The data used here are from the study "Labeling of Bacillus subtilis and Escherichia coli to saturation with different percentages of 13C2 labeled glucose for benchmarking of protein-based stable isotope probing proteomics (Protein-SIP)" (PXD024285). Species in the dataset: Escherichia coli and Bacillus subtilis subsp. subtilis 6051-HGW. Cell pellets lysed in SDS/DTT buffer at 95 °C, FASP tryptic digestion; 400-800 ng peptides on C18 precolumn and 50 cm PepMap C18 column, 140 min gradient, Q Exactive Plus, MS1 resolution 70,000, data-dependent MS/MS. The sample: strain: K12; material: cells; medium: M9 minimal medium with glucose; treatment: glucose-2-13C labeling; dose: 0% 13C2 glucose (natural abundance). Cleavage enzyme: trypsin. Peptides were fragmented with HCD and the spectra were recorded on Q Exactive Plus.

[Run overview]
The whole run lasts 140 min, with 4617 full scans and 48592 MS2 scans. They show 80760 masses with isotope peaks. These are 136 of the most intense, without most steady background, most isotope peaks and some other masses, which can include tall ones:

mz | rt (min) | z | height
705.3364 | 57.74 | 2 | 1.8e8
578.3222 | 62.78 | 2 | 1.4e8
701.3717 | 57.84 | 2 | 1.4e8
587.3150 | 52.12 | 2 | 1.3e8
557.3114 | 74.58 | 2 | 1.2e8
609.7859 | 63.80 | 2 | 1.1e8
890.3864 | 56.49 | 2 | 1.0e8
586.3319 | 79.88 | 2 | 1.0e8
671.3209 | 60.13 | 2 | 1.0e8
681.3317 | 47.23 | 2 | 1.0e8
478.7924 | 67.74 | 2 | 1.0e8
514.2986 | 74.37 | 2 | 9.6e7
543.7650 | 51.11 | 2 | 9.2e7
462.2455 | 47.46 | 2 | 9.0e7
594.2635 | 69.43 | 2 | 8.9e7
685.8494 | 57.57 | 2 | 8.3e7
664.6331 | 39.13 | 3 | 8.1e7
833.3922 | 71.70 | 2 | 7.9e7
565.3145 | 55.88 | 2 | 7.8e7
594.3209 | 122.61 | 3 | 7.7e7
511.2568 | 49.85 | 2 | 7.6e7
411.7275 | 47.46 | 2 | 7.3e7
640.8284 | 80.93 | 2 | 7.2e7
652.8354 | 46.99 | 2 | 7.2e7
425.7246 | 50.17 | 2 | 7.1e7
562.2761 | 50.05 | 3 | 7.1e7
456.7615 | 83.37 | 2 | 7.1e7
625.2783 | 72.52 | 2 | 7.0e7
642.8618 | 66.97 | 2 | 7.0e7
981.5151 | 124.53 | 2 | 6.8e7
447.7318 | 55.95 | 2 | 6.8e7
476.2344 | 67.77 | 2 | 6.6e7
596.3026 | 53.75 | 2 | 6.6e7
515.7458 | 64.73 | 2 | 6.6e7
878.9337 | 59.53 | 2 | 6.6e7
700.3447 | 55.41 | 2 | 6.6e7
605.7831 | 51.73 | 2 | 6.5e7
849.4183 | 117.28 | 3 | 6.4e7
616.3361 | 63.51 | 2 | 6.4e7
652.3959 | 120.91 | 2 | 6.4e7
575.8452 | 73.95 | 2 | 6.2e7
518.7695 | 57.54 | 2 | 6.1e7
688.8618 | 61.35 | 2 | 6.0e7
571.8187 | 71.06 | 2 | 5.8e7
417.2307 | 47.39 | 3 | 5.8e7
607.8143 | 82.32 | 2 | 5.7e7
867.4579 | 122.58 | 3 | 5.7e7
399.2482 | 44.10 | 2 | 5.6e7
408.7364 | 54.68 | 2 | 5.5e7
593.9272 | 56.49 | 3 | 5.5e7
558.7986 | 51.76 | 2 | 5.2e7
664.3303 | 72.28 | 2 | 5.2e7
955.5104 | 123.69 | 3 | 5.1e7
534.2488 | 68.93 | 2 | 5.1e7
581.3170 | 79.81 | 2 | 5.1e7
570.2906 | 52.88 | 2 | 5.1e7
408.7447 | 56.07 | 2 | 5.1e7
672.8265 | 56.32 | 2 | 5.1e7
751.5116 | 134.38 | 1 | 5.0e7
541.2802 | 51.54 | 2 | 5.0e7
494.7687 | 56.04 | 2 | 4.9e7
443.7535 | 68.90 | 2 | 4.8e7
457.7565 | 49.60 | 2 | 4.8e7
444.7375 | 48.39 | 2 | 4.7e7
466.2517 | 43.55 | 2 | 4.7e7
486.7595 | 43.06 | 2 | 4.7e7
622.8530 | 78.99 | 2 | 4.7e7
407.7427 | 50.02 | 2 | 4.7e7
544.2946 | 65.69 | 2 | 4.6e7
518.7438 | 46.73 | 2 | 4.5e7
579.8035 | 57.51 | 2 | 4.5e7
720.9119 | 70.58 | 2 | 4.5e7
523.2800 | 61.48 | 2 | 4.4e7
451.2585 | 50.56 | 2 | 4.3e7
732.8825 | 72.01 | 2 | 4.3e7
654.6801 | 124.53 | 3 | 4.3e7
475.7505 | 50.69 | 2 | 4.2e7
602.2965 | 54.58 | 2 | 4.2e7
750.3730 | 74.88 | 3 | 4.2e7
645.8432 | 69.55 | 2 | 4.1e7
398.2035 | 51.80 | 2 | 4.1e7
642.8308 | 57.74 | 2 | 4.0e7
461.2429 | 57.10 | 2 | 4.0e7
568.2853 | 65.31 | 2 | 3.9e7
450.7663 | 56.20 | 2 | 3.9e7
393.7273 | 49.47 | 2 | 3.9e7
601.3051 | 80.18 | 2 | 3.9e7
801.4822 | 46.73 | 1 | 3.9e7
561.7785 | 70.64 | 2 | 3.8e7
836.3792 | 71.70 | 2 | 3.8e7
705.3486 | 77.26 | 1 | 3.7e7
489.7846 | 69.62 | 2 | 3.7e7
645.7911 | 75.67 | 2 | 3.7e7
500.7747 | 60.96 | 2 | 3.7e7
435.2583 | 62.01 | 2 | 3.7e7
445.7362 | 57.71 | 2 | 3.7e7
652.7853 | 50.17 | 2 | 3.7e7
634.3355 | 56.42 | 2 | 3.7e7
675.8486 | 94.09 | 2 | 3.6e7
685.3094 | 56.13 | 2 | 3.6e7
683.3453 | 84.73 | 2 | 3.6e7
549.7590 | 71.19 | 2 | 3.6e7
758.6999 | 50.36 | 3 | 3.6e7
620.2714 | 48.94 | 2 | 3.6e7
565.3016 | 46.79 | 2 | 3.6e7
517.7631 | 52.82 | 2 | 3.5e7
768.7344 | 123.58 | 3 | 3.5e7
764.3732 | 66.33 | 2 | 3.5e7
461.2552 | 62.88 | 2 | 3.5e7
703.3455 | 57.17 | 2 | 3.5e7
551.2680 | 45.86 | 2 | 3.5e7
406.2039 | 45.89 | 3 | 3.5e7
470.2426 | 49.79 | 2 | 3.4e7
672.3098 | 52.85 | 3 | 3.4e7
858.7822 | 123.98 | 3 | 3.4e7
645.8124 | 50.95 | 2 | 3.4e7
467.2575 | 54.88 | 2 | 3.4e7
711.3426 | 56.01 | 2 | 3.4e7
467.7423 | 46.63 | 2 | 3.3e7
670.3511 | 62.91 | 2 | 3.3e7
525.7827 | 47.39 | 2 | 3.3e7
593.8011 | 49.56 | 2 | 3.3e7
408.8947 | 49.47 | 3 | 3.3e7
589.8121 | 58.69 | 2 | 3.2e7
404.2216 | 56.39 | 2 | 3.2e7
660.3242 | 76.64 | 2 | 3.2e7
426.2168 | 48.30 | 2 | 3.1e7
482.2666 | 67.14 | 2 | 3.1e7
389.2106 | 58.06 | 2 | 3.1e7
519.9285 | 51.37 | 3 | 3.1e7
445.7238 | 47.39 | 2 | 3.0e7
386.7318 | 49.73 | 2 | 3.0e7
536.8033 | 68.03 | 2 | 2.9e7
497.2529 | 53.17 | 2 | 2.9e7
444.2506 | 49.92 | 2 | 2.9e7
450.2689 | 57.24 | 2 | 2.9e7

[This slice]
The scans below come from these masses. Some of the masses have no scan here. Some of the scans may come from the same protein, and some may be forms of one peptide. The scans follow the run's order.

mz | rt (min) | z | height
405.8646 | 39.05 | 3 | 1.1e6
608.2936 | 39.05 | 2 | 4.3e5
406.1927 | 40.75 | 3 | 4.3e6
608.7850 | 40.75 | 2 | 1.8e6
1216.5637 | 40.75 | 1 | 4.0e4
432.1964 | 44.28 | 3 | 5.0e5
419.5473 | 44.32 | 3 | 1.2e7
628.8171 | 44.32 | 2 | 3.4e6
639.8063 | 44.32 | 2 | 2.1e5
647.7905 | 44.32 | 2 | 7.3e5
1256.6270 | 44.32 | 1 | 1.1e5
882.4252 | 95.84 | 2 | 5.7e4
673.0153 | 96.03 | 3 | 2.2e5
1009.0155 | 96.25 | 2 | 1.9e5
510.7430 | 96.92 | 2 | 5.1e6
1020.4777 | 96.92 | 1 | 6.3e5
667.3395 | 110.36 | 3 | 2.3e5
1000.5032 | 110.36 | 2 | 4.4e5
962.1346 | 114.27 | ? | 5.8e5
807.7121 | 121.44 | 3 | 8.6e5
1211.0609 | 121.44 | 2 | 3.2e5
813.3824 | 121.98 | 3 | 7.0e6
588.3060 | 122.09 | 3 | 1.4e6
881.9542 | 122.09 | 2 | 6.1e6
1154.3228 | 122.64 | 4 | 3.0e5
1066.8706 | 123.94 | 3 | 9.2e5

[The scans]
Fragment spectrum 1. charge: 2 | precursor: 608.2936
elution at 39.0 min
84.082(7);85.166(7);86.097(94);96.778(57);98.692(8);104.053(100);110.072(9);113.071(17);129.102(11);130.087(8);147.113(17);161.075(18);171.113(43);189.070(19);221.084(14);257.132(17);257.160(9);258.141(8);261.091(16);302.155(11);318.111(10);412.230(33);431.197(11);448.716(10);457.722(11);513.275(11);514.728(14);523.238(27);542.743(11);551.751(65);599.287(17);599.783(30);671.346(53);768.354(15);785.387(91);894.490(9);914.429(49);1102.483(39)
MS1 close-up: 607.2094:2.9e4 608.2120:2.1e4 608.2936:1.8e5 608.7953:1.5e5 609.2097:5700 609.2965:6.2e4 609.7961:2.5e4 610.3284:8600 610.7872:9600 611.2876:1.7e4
Candidate sequences:
- IGMENGTTHQK	99%
Source protein: ABC transporter arginine-binding protein 1 (artJ, P30860)
Annotated peaks:
- K-NH3 immonium, 84.082
- L/I immonium, 86.097
- M immonium, 104.053
- H immonium, 110.072
- y1-H2O, 129.102
- y1-NH3, 130.087
- y1, 147.113
- int GM-CO, 161.075
- b2, 171.113
- int GM, 189.070
- y2-H2O, 257.160
- y2-NH3, 258.141
- int ME, 261.091
- b3, 302.155
- int GME, 318.111
- y3, 412.230
- b4, 431.197
- y8-H2O++, 448.716
- y8++, 457.722
- y4, 513.275
- y9-NH3++, 514.728
- y9++, 523.238
- y10-H2O++, 542.743
- y10++, 551.751
- precursor-H2O++, 599.287
- precursor-NH3++, 599.783
- y6, 671.346
- y7-NH3, 768.354
- y7, 785.387
- y8, 914.429
- y10, 1102.483

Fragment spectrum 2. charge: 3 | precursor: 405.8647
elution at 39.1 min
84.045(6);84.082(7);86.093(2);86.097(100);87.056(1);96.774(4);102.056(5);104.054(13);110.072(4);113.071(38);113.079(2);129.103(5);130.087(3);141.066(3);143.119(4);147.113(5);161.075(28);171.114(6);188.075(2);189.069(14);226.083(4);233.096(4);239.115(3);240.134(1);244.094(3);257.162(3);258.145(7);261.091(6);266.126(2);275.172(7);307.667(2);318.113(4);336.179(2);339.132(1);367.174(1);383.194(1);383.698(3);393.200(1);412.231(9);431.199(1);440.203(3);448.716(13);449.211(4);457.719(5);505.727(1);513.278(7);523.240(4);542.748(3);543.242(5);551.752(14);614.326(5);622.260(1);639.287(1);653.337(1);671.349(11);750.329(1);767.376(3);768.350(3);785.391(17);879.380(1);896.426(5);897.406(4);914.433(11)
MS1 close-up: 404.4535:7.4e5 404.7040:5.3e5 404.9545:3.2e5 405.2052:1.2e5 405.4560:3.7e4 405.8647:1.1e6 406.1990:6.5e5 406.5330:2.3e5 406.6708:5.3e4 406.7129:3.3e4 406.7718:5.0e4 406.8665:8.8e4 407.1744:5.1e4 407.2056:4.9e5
Same neutral mass as scan 1, at another charge and at about the same time. Recurring here: scan 1's y3, y4, y6, y7, y8, y8++, y9++ and y10++.
Candidate sequences:
- IGMENGTTHQK	99%
Source protein: ABC transporter arginine-binding protein 1 (artJ, P30860)
Annotated peaks:
- E-H2O immonium, 84.045
- K-NH3 immonium, 84.082
- L/I immonium, 86.097
- N immonium, 87.056
- E immonium, 102.056
- M immonium, 104.054
- H immonium, 110.072
- y1-H2O, 129.103
- y1-NH3, 130.087
- a2, 143.119
- y1, 147.113
- int GM-CO, 161.075
- b2, 171.114
- int GM, 189.069
- int EN-H2O, 226.083
- int ME-CO, 233.096
- int TH, 239.115
- int EN, 244.094
- y2-H2O, 257.162
- y2-NH3, 258.145
- int ME, 261.091
- int HQ, 266.126
- y2, 275.172
- y5++, 307.667
- int GME, 318.113
- y6++, 336.179
- int THQ, 367.174
- y7++, 393.200
- y3, 412.231
- b4, 431.199
- y8-H2O++, 448.716
- y8-NH3++, 449.211
- y8++, 457.719
- y4, 513.278
- y9++, 523.240
- y10-H2O++, 542.748
- y10-NH3++, 543.242
- y10++, 551.752
- y5, 614.326
- y6-H2O, 653.337
- y6, 671.349
- y7-H2O, 767.376
- y7, 785.391
- y8-H2O, 896.426
- y8-NH3, 897.406
- y8, 914.433

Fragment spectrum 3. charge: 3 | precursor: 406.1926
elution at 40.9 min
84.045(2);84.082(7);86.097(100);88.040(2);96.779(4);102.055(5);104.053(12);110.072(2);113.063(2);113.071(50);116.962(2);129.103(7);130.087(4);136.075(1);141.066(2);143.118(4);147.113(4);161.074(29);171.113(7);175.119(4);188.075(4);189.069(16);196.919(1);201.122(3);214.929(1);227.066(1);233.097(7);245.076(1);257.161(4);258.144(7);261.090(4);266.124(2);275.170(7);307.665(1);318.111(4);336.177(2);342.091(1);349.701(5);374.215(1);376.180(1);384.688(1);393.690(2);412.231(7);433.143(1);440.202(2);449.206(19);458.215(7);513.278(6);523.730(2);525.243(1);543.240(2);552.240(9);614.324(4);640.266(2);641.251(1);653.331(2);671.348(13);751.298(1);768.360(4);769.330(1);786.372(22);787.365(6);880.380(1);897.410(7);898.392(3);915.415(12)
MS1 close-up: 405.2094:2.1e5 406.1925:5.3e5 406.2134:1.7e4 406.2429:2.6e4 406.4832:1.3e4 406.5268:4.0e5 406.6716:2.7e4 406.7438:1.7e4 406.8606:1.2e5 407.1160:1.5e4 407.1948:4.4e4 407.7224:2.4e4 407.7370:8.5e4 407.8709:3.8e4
Relative to scan 1, this peptide measures about 0.98 Da heavier. The peaks in common include scan 1's b2, y1, y3, y4 and y6. Shifted by that mass, divided by the ion's charge: scan 1's y7 to 786.372, y8 to 915.415, y8++ to 458.215, y9++ to 523.730, y10++ to 552.240.
Candidate sequences:
- IGMEN[Deamidated]GTTHQK	99%
Source protein: ABC transporter arginine-binding protein 1 (artJ, P30860)
Annotated peaks:
- E-H2O immonium, 84.045
- K-NH3 immonium, 84.082
- L/I immonium, 86.097
- E immonium, 102.055
- M immonium, 104.053
- H immonium, 110.072
- y1-H2O, 129.103
- y1-NH3, 130.087
- a2, 143.118
- y1, 147.113
- int GM-CO, 161.074
- b2, 171.113
- int GM, 189.069
- int EN[Deamidated]-H2O, 227.066
- int ME-CO, 233.097
- int EN[Deamidated], 245.076
- y2-H2O, 257.161
- y2-NH3, 258.144
- int ME, 261.090
- int HQ, 266.124
- y2, 275.170
- y5++, 307.665
- int GME, 318.111
- y6++, 336.177
- y7-H2O++, 384.688
- y7++, 393.690
- y3, 412.231
- y8-H2O++, 449.206
- y8++, 458.215
- y4, 513.278
- y9++, 523.730
- y10-H2O++, 543.240
- y10++, 552.240
- y5, 614.324
- y6-H2O, 653.331
- y6, 671.348
- y7-H2O, 768.360
- y7, 786.372
- y8-H2O, 897.410
- y8-NH3, 898.392
- y8, 915.415

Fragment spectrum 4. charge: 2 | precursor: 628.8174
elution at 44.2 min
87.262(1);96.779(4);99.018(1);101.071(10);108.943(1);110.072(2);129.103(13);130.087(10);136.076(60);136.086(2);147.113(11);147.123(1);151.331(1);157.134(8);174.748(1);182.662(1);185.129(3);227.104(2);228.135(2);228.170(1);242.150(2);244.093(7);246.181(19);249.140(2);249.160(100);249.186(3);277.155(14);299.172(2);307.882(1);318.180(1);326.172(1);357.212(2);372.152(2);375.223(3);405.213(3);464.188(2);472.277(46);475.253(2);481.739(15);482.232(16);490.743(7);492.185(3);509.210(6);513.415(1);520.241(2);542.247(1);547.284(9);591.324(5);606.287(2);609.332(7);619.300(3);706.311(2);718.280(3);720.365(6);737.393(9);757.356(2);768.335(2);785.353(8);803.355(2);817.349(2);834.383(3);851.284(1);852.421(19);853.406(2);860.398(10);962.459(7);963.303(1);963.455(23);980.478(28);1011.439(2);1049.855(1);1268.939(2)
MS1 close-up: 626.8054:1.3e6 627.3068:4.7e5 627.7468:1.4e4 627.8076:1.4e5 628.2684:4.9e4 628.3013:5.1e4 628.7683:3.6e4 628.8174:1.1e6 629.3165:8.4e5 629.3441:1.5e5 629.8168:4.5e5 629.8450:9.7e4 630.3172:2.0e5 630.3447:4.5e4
Candidate sequences:
- YIQDQHPEVK	99%
Source protein: ABC transporter arginine-binding protein 1 (artJ, P30860)
Annotated peaks:
- Q immonium, 101.071
- H immonium, 110.072
- y1-H2O, 129.103
- y1-NH3, 130.087
- Y immonium, 136.076
- y1, 147.113
- int PE, 227.104
- y2-H2O, 228.170
- int IQ, 242.150
- int QD, 244.093
- y2, 246.181
- a2, 249.160
- b2, 277.155
- int PEV, 326.172
- y3-H2O, 357.212
- int QDQ, 372.152
- y3, 375.223
- b3, 405.213
- y4, 472.277
- y8-H2O++, 481.739
- y8-NH3++, 482.232
- y8++, 490.743
- int QDQH, 509.210
- b4, 520.241
- y9++, 547.284
- y5-H2O, 591.324
- y5, 609.332
- y6-NH3, 720.365
- y6, 737.393
- b6-NH3, 768.335
- b6, 785.353
- y7, 852.421
- y8-H2O, 962.459
- y8-NH3, 963.455
- y8, 980.478

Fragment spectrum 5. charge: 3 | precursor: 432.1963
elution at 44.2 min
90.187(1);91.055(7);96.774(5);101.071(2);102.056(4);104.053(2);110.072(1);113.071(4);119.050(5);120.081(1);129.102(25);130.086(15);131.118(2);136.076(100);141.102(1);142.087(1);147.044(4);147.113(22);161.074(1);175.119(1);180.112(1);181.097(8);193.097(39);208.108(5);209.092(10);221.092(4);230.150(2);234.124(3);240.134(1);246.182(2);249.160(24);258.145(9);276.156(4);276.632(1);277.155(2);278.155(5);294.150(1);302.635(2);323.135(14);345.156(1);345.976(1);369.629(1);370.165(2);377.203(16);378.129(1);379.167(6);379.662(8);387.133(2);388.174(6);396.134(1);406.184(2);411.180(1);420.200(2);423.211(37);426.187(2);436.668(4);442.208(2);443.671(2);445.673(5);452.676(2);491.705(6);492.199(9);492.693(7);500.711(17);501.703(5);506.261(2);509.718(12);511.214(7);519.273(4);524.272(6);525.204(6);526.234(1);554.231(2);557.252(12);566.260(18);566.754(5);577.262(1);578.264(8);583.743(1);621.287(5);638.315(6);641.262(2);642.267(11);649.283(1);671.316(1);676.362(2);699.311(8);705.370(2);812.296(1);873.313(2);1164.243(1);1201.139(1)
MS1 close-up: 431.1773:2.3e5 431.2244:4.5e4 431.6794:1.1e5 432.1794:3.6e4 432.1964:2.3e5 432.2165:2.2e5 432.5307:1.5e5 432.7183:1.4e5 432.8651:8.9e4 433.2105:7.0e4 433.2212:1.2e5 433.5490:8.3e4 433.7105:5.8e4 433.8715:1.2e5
Against scan 4, the neutral mass is about 37.95 Da heavier. The peaks in common include that scan's b2, y1 and y2. Shifted by that mass, divided by the ion's charge: that scan's y8++ to 509.718, y9++ to 566.260.
Candidate sequences:
- YIQDQHPEVK plus a calcium ion in place of two protons (+37.947 Da), site not determined	90%
Source protein: ABC transporter arginine-binding protein 1 (artJ, P30860)
Annotated peaks:
- Q immonium, 101.071
- H immonium, 110.072
- y1-H2O, 129.102
- y1-NH3, 130.086
- Y immonium, 136.076
- y1, 147.113
- y2, 246.182
- a2, 249.160
- b2, 277.155
- y6-H2O++, 379.167
- y6-NH3++, 379.662
- y6++, 388.174
- y8-H2O++, 500.711
- y8++, 509.718
- b8++, 525.204
- y9-H2O++, 557.252
- y9++, 566.260

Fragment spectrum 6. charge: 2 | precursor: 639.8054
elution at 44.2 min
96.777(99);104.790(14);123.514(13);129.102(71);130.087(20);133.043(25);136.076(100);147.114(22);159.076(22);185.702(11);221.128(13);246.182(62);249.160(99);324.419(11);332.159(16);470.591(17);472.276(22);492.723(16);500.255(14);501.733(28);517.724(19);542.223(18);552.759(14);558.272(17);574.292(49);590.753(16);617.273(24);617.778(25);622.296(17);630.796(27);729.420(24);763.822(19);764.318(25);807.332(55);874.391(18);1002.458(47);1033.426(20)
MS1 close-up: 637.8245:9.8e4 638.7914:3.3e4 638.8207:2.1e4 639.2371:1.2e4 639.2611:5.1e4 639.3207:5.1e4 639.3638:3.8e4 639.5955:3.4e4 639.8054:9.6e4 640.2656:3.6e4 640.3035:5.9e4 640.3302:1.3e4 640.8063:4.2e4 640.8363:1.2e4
Against scan 4, this peptide measures about 21.98 Da heavier. Recurring here: scan 4's y1, y2 and y4. Moved by the same mass, divided by the ion's charge: scan 4's b4 to 542.223, b6 to 807.332, y7 to 874.391, y8 to 1002.458, y8++ to 501.733.
Candidate sequences:
- YIQDQHPEVK plus a sodium ion in place of a proton (+21.982 Da), site not determined	90%
Source protein: ABC transporter arginine-binding protein 1 (artJ, P30860)
Annotated peaks:
- y1-H2O, 129.102
- y1-NH3, 130.087
- Y immonium, 136.076
- y1, 147.114
- y2, 246.182
- a2, 249.160
- y4, 472.276
- y8-H2O++, 492.723
- y8++, 501.733
- b4, 542.223
- y9++, 558.272
- precursor-H2O++, 630.796
- b6, 807.332
- y7, 874.391
- y8, 1002.458
- b8, 1033.426

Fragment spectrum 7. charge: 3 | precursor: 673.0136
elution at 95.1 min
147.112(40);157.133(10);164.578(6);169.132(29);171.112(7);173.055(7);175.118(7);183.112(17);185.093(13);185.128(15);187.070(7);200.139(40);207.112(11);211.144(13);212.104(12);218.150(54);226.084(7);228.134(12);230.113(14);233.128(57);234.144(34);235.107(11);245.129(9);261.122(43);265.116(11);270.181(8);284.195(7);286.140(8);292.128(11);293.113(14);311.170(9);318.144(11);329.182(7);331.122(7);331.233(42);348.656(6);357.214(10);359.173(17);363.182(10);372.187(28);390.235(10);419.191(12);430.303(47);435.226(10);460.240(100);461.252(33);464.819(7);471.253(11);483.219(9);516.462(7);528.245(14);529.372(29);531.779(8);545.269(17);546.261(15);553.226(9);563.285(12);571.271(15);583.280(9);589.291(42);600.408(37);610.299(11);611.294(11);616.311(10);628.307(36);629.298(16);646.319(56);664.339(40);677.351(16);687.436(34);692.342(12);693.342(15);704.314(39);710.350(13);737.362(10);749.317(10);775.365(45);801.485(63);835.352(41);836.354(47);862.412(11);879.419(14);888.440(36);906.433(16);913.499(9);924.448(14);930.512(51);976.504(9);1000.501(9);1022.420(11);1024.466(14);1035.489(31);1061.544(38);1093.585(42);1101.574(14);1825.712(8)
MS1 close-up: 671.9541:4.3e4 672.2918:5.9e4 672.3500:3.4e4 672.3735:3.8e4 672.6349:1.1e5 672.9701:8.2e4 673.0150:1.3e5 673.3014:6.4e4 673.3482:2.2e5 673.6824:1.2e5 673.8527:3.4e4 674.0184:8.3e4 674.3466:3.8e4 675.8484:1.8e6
Candidate sequences:
- QVSFTTPYYENSAVVIAK	99%
Source protein: ABC transporter arginine-binding protein 1 (artJ, P30860)
Annotated peaks:
- y1, 147.112
- a2, 200.139
- y2, 218.150
- b2, 228.134
- int AVV, 270.181
- int VIA, 284.195
- int ENS, 331.122
- y3, 331.233
- int SAVV, 357.214
- int NSAV, 372.187
- y4, 430.303
- int VSFT, 435.226
- y5, 529.372
- b5-H2O, 545.269
- b5-NH3, 546.261
- int PYYE, 553.226
- b5, 563.285
- y6, 600.408
- b6-H2O, 646.319
- b6, 664.339
- y12++, 677.351
- y7, 687.436
- y8, 801.485
- b8-H2O, 906.433
- y9-NH3, 913.499
- b8, 924.448
- y9, 930.512
- y10, 1093.585

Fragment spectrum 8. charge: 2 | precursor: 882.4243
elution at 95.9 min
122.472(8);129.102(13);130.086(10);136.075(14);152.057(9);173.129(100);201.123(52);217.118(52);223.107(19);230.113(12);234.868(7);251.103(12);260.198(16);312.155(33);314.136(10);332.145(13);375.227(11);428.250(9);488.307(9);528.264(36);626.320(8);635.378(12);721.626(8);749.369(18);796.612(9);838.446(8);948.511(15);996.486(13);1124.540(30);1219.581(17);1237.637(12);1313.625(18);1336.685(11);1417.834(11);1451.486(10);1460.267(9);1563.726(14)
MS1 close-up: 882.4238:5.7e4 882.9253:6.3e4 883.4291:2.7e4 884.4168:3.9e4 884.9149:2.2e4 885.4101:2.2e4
Candidate sequences:
- TVSYDSYQNAFIDLK	99%
Source protein: ABC transporter arginine-binding protein 1 (artJ, P30860)
Annotated peaks:
- y1-H2O, 129.102
- y1-NH3, 130.086
- Y immonium, 136.075
- a2, 173.129
- b2, 201.123
- int SY-CO, 223.107
- int SY, 251.103
- y2, 260.198
- y3, 375.227
- y4, 488.307
- y5, 635.378
- y8, 948.511
- y11, 1313.625
- y13, 1563.726

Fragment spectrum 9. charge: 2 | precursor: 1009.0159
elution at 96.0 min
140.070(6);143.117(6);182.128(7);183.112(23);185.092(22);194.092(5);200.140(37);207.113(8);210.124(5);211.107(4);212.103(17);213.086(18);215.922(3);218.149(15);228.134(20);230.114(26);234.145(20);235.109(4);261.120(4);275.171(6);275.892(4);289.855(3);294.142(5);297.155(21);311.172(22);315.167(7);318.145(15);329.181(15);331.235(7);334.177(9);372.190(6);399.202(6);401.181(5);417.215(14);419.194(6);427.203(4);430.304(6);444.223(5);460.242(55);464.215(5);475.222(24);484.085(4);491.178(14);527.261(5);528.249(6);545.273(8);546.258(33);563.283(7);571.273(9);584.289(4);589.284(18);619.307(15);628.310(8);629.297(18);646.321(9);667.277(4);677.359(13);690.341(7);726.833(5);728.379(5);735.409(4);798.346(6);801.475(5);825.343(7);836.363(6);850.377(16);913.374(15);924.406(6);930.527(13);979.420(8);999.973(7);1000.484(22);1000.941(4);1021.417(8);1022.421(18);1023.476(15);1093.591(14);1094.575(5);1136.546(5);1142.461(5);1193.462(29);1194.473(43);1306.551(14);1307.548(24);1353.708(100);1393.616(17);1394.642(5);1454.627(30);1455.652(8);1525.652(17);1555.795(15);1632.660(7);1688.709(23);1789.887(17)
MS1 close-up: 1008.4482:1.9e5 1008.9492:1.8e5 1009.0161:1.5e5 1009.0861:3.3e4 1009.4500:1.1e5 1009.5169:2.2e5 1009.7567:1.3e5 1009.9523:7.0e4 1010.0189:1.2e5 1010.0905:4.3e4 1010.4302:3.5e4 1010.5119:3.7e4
The same neutral mass as scan 7, in a different charge state. Recurring here: that scan's b5, y2, y3, y4, y8, y9, y10 and y12++.
Candidate sequences:
- QVSFTTPYYENSAVVIAK	99%
Source protein: ABC transporter arginine-binding protein 1 (artJ, P30860)
Annotated peaks:
- a2, 200.140
- b2-H2O, 210.124
- b2-NH3, 211.107
- y2, 218.149
- b2, 228.134
- b3-H2O, 297.155
- b3, 315.167
- y3, 331.235
- int VSF, 334.177
- int NSAV, 372.190
- y4, 430.304
- b4-H2O, 444.223
- b5-H2O, 545.273
- b5-NH3, 546.258
- b5, 563.283
- b6-H2O, 646.321
- int PYYEN, 667.277
- y12++, 677.359
- y8, 801.475
- y9, 930.527
- y10, 1093.591
- y12, 1353.708
- y14, 1555.795
- y16, 1789.887
Probably co-isolated: QTVYAFLGDGEMDEPESK/2 at m/z 1008.45, with b2 230.114, y2 234.145, b3 329.181, y4 460.242, y5 589.284, y9 1021.417, y11 1193.462, y12 1306.551

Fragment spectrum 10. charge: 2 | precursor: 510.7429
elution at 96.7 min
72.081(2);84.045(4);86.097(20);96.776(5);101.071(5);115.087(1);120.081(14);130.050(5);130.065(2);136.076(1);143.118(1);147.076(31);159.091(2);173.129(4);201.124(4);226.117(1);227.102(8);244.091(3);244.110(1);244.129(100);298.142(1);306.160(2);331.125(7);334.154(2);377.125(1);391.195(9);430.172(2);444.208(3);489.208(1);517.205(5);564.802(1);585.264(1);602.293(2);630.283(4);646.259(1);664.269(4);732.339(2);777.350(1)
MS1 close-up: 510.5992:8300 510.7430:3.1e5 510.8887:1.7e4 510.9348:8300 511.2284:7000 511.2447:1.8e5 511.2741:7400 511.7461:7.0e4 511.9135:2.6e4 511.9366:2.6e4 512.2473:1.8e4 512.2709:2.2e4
Candidate sequences:
- ISDQWFPQ	99%
Source protein: ABC transporter arginine-binding protein 1 (artJ, P30860)
Annotated peaks:
- Q-NH3 immonium, 84.045
- L/I immonium, 86.097
- Q immonium, 101.071
- F immonium, 120.081
- y1-NH3, 130.050
- y1, 147.076
- W immonium, 159.091
- a2, 173.129
- b2, 201.124
- y2-H2O, 226.117
- y2-NH3, 227.102
- int DQ, 244.091
- y2, 244.129
- b3-H2O, 298.142
- int WF-CO, 306.160
- int SDQ, 331.125
- int WF, 334.154
- y3, 391.195
- int DQW, 430.172
- b4, 444.208
- int SDQW, 517.205
- a5, 602.293
- b5, 630.283
- b6, 777.350

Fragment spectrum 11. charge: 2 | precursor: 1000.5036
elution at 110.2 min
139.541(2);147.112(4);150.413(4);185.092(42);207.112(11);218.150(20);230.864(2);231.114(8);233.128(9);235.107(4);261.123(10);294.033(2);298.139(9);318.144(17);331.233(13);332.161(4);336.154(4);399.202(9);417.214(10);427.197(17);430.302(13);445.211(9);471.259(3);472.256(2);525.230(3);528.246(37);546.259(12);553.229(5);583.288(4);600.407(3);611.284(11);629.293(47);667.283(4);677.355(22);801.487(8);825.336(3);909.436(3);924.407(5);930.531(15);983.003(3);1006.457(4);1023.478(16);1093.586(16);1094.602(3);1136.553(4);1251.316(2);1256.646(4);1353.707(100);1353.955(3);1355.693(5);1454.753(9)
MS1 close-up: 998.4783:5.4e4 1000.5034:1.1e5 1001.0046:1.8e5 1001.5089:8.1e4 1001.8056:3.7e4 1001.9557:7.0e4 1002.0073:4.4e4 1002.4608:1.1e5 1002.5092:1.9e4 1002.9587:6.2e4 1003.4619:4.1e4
Relative to scan 9, the neutral mass is about 17.02 Da lighter. Recurring here: scan 9's y2, y3, y4, y8, y9, y10, y12 and y12++. Shifted by that mass: scan 9's b3 to 298.139, b5 to 546.259.
Candidate sequences:
- [Gln->pyro-Glu]-QVSFTTPYYENSAVVIAK	99%
Source protein: ABC transporter arginine-binding protein 1 (artJ, P30860)
Annotated peaks:
- y1, 147.112
- int SF-CO, 207.112
- y2, 218.150
- int PY-CO, 233.128
- int SF, 235.107
- int PY, 261.123
- b3, 298.139
- int SFT-H2O, 318.144
- y3, 331.233
- int SFT, 336.154
- a4, 417.214
- b4-H2O, 427.197
- y4, 430.302
- b4, 445.211
- int TPYY, 525.230
- b5-H2O, 528.246
- b5, 546.259
- int PYYE, 553.229
- y6, 600.407
- b6-H2O, 629.293
- y12++, 677.355
- y8, 801.487
- y9, 930.531
- y10, 1093.586
- y11, 1256.646
- y12, 1353.707
- y13, 1454.753

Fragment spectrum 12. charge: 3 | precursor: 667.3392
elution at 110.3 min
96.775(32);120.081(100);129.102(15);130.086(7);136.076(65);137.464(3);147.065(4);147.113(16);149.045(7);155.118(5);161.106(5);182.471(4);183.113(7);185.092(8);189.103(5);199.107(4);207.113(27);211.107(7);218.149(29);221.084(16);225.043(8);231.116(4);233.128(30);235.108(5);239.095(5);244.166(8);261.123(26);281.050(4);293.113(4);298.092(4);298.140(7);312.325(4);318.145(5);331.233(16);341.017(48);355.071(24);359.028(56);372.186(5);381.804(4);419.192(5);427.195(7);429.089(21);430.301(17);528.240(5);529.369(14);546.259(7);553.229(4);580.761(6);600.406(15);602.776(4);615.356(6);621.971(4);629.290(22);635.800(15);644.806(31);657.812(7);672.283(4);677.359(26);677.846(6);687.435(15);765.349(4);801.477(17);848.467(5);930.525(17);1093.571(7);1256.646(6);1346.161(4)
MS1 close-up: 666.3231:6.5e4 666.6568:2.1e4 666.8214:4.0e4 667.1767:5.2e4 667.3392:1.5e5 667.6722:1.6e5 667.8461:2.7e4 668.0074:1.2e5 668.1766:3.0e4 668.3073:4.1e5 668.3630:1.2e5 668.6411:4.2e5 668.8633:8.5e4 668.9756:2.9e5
The same neutral mass as scan 11, in a different charge state and at about the same time. The peaks in common include that scan's y3, y4, y6, y8, y9, y10, y11 and y12++.
Candidate sequences:
- [Gln->pyro-Glu]-QVSFTTPYYENSAVVIAK	99%
Source protein: ABC transporter arginine-binding protein 1 (artJ, P30860)
Annotated peaks:
- F immonium, 120.081
- y1-H2O, 129.102
- y1-NH3, 130.086
- Y immonium, 136.076
- y1, 147.113
- a2, 183.113
- int TP, 199.107
- int SF-CO, 207.113
- b2, 211.107
- y2, 218.149
- int PY-CO, 233.128
- int SF, 235.108
- int PY, 261.123
- int YE, 293.113
- b3, 298.140
- y3, 331.233
- int NSAV, 372.186
- b4-H2O, 427.195
- y4, 430.301
- b5-H2O, 528.240
- y5, 529.369
- b5, 546.259
- int PYYE, 553.229
- y6, 600.406
- b6-H2O, 629.290
- y12++, 677.359
- y7, 687.435
- y8, 801.477
- y9, 930.525
- y10, 1093.571
- y11, 1256.646

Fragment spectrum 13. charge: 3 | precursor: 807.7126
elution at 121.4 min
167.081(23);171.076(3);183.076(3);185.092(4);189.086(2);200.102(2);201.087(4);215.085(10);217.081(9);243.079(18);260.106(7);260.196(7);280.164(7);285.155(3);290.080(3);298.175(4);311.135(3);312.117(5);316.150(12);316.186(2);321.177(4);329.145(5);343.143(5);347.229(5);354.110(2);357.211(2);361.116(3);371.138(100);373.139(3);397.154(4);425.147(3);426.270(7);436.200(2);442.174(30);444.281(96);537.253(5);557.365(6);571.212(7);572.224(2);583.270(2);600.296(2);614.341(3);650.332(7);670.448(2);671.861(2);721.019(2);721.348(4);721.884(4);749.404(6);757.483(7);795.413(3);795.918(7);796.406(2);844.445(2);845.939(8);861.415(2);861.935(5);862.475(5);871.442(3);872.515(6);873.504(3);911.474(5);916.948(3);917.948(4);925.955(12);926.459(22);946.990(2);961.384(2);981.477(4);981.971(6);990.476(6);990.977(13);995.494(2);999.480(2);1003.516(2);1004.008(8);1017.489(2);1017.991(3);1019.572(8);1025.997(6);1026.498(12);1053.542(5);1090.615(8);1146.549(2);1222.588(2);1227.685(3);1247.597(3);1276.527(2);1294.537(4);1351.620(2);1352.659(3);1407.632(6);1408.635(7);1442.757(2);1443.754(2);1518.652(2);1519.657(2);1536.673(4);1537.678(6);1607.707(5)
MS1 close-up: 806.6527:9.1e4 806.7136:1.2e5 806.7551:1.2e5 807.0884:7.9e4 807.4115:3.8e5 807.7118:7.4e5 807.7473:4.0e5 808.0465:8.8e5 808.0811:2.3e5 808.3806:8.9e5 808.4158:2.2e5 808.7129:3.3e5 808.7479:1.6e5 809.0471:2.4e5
Candidate sequences:
- [Gln->pyro-Glu]-QMQAEC[Carbamidomethyl]TFTNHAFDSLIPSLK	99%
Source protein: ABC transporter arginine-binding protein 1 (artJ, P30860)
Annotated peaks:
- int PS-H2O, 167.081
- int AE-H2O, 183.076
- int PS, 185.092
- int QA, 200.102
- int AE, 201.087
- a2, 215.085
- b2, 243.079
- int MQ, 260.106
- y2, 260.196
- int IPS-H2O, 280.164
- int EC[Carbamidomethyl], 290.080
- int IPS, 298.175
- int QAE-H2O, 311.135
- int DSL, 316.150
- int QAE, 329.145
- a3, 343.143
- y3, 347.229
- b3-NH3, 354.110
- int AEC[Carbamidomethyl], 361.116
- b3, 371.138
- b4-NH3, 425.147
- y4-H2O, 426.270
- b4, 442.174
- y4, 444.281
- y5, 557.365
- b5, 571.212
- y11++, 614.341
- y6, 670.448
- y13++, 721.884
- y7, 757.483
- y14++, 795.413
- y15++, 845.939
- y8, 872.515
- y16-H2O++, 916.948
- y16++, 925.955
- y16++ isotope, 926.459
- y17-H2O++, 981.477
- y17-NH3++, 981.971
- y17++, 990.476
- y17++ isotope, 990.977
- y18-NH3++, 1017.489
- y18-NH3++ isotope, 1017.991
- y9, 1019.572
- y18++, 1025.997
- y18++ isotope, 1026.498
- y10, 1090.615
- y20-H2O++, 1146.549
- y11, 1227.685
- y13, 1442.757
- y13 isotope, 1443.754

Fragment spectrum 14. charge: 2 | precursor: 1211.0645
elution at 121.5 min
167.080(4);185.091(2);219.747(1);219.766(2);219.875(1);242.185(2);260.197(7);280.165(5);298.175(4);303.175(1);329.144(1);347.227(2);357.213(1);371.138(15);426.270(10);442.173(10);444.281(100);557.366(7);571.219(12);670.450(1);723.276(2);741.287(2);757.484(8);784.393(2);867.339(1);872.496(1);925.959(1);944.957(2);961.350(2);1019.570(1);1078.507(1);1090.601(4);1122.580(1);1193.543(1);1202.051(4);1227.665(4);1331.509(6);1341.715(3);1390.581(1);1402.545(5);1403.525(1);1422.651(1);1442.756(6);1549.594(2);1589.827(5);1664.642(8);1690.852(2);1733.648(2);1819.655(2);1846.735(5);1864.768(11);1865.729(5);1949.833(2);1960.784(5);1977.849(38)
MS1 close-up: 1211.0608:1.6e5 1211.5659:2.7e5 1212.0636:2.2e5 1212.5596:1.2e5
The same neutral mass as scan 13, in a different charge state and at about the same time. Recurring here: that scan's y6, y7, y8, y9, y10, y11, y13 and y16++.
Candidate sequences:
- [Gln->pyro-Glu]-QMQAEC[Carbamidomethyl]TFTNHAFDSLIPSLK	99%
Source protein: ABC transporter arginine-binding protein 1 (artJ, P30860)
Annotated peaks:
- int PS-H2O, 167.080
- int PS, 185.091
- y2-H2O, 242.185
- y2, 260.197
- int IPS-H2O, 280.165
- int IPS, 298.175
- int QAE, 329.144
- y3, 347.227
- b3, 371.138
- y4-H2O, 426.270
- b4, 442.173
- y4, 444.281
- y5, 557.366
- b5, 571.219
- y6, 670.450
- y7, 757.484
- b15-H2O++, 867.339
- y8, 872.496
- y16++, 925.959
- b8-H2O, 961.350
- y9, 1019.570
- y10, 1090.601
- precursor-H2O++, 1202.051
- y11, 1227.665
- b11, 1331.509
- y12, 1341.715
- b12, 1402.545
- y13, 1442.756
- b13, 1549.594
- y14, 1589.827
- b14, 1664.642
- y15, 1690.852
- b15-H2O, 1733.648
- b16-H2O, 1846.735
- b16, 1864.768
- a17, 1949.833
- b17-NH3, 1960.784
- b17, 1977.849

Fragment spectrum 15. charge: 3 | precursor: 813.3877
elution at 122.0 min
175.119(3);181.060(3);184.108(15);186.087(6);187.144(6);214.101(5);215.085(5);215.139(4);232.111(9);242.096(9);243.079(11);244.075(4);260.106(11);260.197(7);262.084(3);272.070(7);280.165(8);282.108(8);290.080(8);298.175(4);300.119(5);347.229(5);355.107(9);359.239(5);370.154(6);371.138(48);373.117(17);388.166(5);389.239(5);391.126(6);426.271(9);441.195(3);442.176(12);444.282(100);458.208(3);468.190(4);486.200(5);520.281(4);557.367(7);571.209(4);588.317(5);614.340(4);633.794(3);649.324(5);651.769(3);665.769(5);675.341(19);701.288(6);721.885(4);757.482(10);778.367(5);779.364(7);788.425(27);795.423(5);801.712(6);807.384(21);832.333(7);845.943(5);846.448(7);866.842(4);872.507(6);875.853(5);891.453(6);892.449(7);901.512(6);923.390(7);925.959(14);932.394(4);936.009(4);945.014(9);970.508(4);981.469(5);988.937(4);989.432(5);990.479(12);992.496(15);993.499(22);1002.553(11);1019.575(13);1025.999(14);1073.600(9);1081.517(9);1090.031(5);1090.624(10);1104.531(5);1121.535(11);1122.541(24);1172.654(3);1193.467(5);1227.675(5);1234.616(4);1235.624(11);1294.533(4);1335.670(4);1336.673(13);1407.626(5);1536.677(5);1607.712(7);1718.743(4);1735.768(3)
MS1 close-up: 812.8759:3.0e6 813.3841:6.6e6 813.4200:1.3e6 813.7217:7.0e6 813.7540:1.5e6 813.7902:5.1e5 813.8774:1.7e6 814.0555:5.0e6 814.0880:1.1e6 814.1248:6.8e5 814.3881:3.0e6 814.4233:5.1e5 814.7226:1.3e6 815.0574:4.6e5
Relative to scan 13, this peptide measures about 17.03 Da heavier. Shared peaks include that scan's y11, y11++, y13++, y14++, y15++, y16++, y17++ and y18++. Shifted by that mass: scan 13's b2 to 260.106, b3 to 388.166.
Candidate sequences:
- QMQAEC[Carbamidomethyl]TFTNHAFDSLIPSLK	99%
Source protein: ABC transporter arginine-binding protein 1 (artJ, P30860)
Annotated peaks:
- a2, 232.111
- b2-H2O, 242.096
- b2-NH3, 243.079
- int C[Carbamidomethyl]T-H2O, 244.075
- b2, 260.106
- y2, 260.197
- int C[Carbamidomethyl]T, 262.084
- int IPS-H2O, 280.165
- int IPS, 298.175
- y3, 347.229
- b3-H2O, 370.154
- b3-NH3, 371.138
- b3, 388.166
- y4-H2O, 426.271
- b4-H2O, 441.195
- b4-NH3, 442.176
- y4, 444.282
- y5, 557.367
- y11++, 614.340
- b11-H2O++, 665.769
- b12-H2O++, 701.288
- y13++, 721.885
- y7, 757.482
- y14++, 795.423
- precursor-H2O+++, 807.384
- b14-H2O++, 832.333
- y15++, 845.943
- y15++ isotope, 846.448
- y8, 872.507
- b15-H2O++, 875.853
- y16++, 925.959
- b16-H2O++, 932.394
- y17-H2O++, 981.469
- b17-H2O++, 988.937
- b17-NH3++, 989.432
- y17++, 990.479
- y9-NH3, 1002.553
- y9, 1019.575
- y18++, 1025.999
- y19-NH3++, 1081.517
- y19++, 1090.031
- y10, 1090.624
- b10-H2O, 1193.467
- y11, 1227.675
Probably co-isolated: EC[Carbamidomethyl]TLETLEEMLEK/2 at m/z 812.88, with b2 290.080, y3 389.239, b3 391.126, y4 520.281, y5 649.324, y6 778.367, y7 891.453, y8 992.496, y9 1121.535, y10 1234.616, y11 1335.670

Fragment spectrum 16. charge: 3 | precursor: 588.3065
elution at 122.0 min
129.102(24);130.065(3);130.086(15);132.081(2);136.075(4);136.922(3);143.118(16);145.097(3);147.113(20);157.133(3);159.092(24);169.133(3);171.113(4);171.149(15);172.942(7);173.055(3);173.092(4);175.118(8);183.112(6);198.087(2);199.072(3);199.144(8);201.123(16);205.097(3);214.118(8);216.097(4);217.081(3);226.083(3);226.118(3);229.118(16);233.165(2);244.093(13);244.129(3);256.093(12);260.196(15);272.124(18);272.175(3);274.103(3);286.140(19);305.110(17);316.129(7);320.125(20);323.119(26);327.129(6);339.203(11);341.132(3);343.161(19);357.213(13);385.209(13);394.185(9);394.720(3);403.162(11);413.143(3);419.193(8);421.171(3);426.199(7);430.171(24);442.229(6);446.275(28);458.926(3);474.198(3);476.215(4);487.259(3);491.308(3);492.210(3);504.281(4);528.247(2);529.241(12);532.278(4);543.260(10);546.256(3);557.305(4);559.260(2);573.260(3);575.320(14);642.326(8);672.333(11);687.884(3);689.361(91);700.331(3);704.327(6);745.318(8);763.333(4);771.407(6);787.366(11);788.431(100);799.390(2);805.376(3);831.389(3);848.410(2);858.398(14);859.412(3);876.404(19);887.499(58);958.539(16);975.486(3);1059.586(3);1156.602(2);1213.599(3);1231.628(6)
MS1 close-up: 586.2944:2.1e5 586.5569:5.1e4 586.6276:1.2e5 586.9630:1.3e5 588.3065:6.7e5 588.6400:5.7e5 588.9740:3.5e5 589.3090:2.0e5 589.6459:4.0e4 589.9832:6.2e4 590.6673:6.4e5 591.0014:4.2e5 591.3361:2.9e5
Candidate sequences:
- IDGVFGDTAVVNEWLK	99%
Source protein: ABC transporter arginine-binding protein 1 (artJ, P30860)
Annotated peaks:
- y1-H2O, 129.102
- y1-NH3, 130.086
- int AV-CO, 143.118
- int TA-CO, 145.097
- y1, 147.113
- W immonium, 159.092
- int AV, 171.113
- int VV-CO, 171.149
- int DG, 173.055
- int TA, 173.092
- int DT-H2O, 199.072
- int VV, 199.144
- a2, 201.123
- int FG, 205.097
- int VN, 214.118
- int NE-CO, 216.097
- int DT, 217.081
- int NE-H2O, 226.083
- b2, 229.118
- int NE, 244.093
- int GDT-H2O, 256.093
- y2, 260.196
- int DGV, 272.124
- int GDT, 274.103
- b3, 286.140
- int EW, 316.129
- int FGD, 320.125
- int VNE, 343.161
- a4, 357.213
- b4, 385.209
- y6++, 394.720
- int DGVF, 419.193
- int FGDT, 421.171
- int NEW, 430.171
- int VVNE, 442.229
- y3, 446.275
- a5, 504.281
- int VNEW, 529.241
- b5, 532.278
- int NEWL, 543.260
- y4-H2O, 557.305
- y4, 575.320
- y5-NH3, 672.333
- y5, 689.361
- b7, 704.327
- y6-NH3, 771.407
- b8-H2O, 787.366
- y6, 788.431
- b8, 805.376
- b9-H2O, 858.398
- b9, 876.404
- y7, 887.499
- y8, 958.539
- b10, 975.486
- y9, 1059.586
- y10-H2O, 1156.602
- y11, 1231.628

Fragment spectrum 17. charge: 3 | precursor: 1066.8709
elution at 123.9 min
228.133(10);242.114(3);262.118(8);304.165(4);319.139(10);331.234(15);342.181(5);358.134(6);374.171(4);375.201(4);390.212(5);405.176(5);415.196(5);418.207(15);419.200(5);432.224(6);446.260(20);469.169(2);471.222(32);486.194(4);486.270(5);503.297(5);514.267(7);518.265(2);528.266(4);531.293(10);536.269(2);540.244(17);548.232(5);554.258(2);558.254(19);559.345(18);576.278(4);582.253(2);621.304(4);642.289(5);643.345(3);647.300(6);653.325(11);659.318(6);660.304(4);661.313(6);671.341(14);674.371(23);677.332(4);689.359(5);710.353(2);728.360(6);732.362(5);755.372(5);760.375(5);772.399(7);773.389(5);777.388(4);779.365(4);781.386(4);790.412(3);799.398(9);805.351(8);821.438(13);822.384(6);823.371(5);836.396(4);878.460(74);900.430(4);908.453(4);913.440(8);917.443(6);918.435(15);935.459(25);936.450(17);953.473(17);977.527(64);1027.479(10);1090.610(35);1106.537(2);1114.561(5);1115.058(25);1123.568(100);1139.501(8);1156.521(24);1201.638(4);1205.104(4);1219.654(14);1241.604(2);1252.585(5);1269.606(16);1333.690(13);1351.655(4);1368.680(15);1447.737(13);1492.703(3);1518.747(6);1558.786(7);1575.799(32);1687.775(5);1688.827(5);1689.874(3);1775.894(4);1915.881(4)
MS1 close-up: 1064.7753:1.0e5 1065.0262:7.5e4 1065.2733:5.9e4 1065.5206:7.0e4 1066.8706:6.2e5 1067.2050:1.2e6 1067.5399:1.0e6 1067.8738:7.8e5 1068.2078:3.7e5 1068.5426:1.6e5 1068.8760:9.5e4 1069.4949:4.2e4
Candidate sequences:
- INFGVSATYPPFESIGANNEIVGFDIDLAK	99%
Source protein: ABC transporter arginine-binding protein 1 (artJ, P30860)
Annotated peaks:
- b2, 228.133
- int NF, 262.118
- int FGV, 304.165
- int NFG, 319.139
- y3, 331.234
- int PPF, 342.181
- int NNE, 358.134
- int PFE, 374.171
- b3, 375.201
- b4-NH3, 415.196
- int NFGV, 418.207
- b4, 432.224
- y4, 446.260
- int PPFE, 471.222
- a5, 503.297
- b5-NH3, 514.267
- b5, 531.293
- int PPFES, 558.254
- y5, 559.345
- int PPFESI, 671.341
- y6, 674.371
- b7, 689.359
- b8-H2O, 772.399
- b8-NH3, 773.389
- b8, 790.412
- y7, 821.438
- y8, 878.460
- b9-H2O, 935.459
- b9-NH3, 936.450
- b9, 953.473
- y9, 977.527
- y10, 1090.610
- y21-H2O++, 1114.561
- y21-NH3++, 1115.058
- y21++, 1123.568
- y11-H2O, 1201.638
- y22++, 1205.104
- y11, 1219.654
- y12, 1333.690
- y13, 1447.737
- b14-H2O, 1492.703
- y15-NH3, 1558.786
- y15, 1575.799
- y17, 1775.894

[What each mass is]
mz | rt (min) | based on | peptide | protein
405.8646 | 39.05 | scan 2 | IGMENGTTHQK | artJ
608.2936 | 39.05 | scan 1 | IGMENGTTHQK | artJ
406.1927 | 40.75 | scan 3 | IGMEN[Deamidated]GTTHQK | artJ
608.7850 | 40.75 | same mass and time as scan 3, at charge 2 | IGMEN[Deamidated]GTTHQK | artJ
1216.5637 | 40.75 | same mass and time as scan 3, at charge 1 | IGMEN[Deamidated]GTTHQK | artJ
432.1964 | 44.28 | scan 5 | YIQDQHPEVK and a calcium ion in place of two protons (+37.947 Da), position not fixed by the fragments | artJ
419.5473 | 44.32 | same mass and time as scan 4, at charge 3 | YIQDQHPEVK | artJ
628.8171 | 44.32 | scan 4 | YIQDQHPEVK | artJ
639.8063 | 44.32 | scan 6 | YIQDQHPEVK, carrying a sodium ion in place of a proton (+21.982 Da) at an undetermined site | artJ
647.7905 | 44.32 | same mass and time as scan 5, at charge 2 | YIQDQHPEVK and a calcium ion in place of two protons (+37.947 Da), position not fixed by the fragments | artJ
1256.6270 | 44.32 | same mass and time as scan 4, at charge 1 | YIQDQHPEVK | artJ
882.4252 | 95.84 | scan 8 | TVSYDSYQNAFIDLK | artJ
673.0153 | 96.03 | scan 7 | QVSFTTPYYENSAVVIAK | artJ
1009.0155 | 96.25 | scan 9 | QVSFTTPYYENSAVVIAK | artJ
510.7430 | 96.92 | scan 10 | ISDQWFPQ | artJ
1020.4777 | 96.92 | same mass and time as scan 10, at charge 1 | ISDQWFPQ | artJ
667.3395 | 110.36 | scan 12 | [Gln->pyro-Glu]-QVSFTTPYYENSAVVIAK | artJ
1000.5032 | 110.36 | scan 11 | [Gln->pyro-Glu]-QVSFTTPYYENSAVVIAK | artJ
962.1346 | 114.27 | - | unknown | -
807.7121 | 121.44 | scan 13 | [Gln->pyro-Glu]-QMQAEC[Carbamidomethyl]TFTNHAFDSLIPSLK | artJ
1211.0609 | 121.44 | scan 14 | [Gln->pyro-Glu]-QMQAEC[Carbamidomethyl]TFTNHAFDSLIPSLK | artJ
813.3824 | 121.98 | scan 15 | QMQAEC[Carbamidomethyl]TFTNHAFDSLIPSLK | artJ
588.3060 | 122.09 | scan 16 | IDGVFGDTAVVNEWLK | artJ
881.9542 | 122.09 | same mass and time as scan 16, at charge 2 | IDGVFGDTAVVNEWLK | artJ
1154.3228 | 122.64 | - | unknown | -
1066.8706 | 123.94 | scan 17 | INFGVSATYPPFESIGANNEIVGFDIDLAK | artJ

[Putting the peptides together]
- Scans 1, 2, 3, 4, 5, 6, 7, 8, 9, 10, 11, 12, 13, 14, 15, 16 and 17: 8 peptides of ABC transporter arginine-binding protein 1 (artJ, P30860). These scans cover residues 23-52, 57-77, 97-114, 129-164, 168-183 and 236-243 of its 243 residues.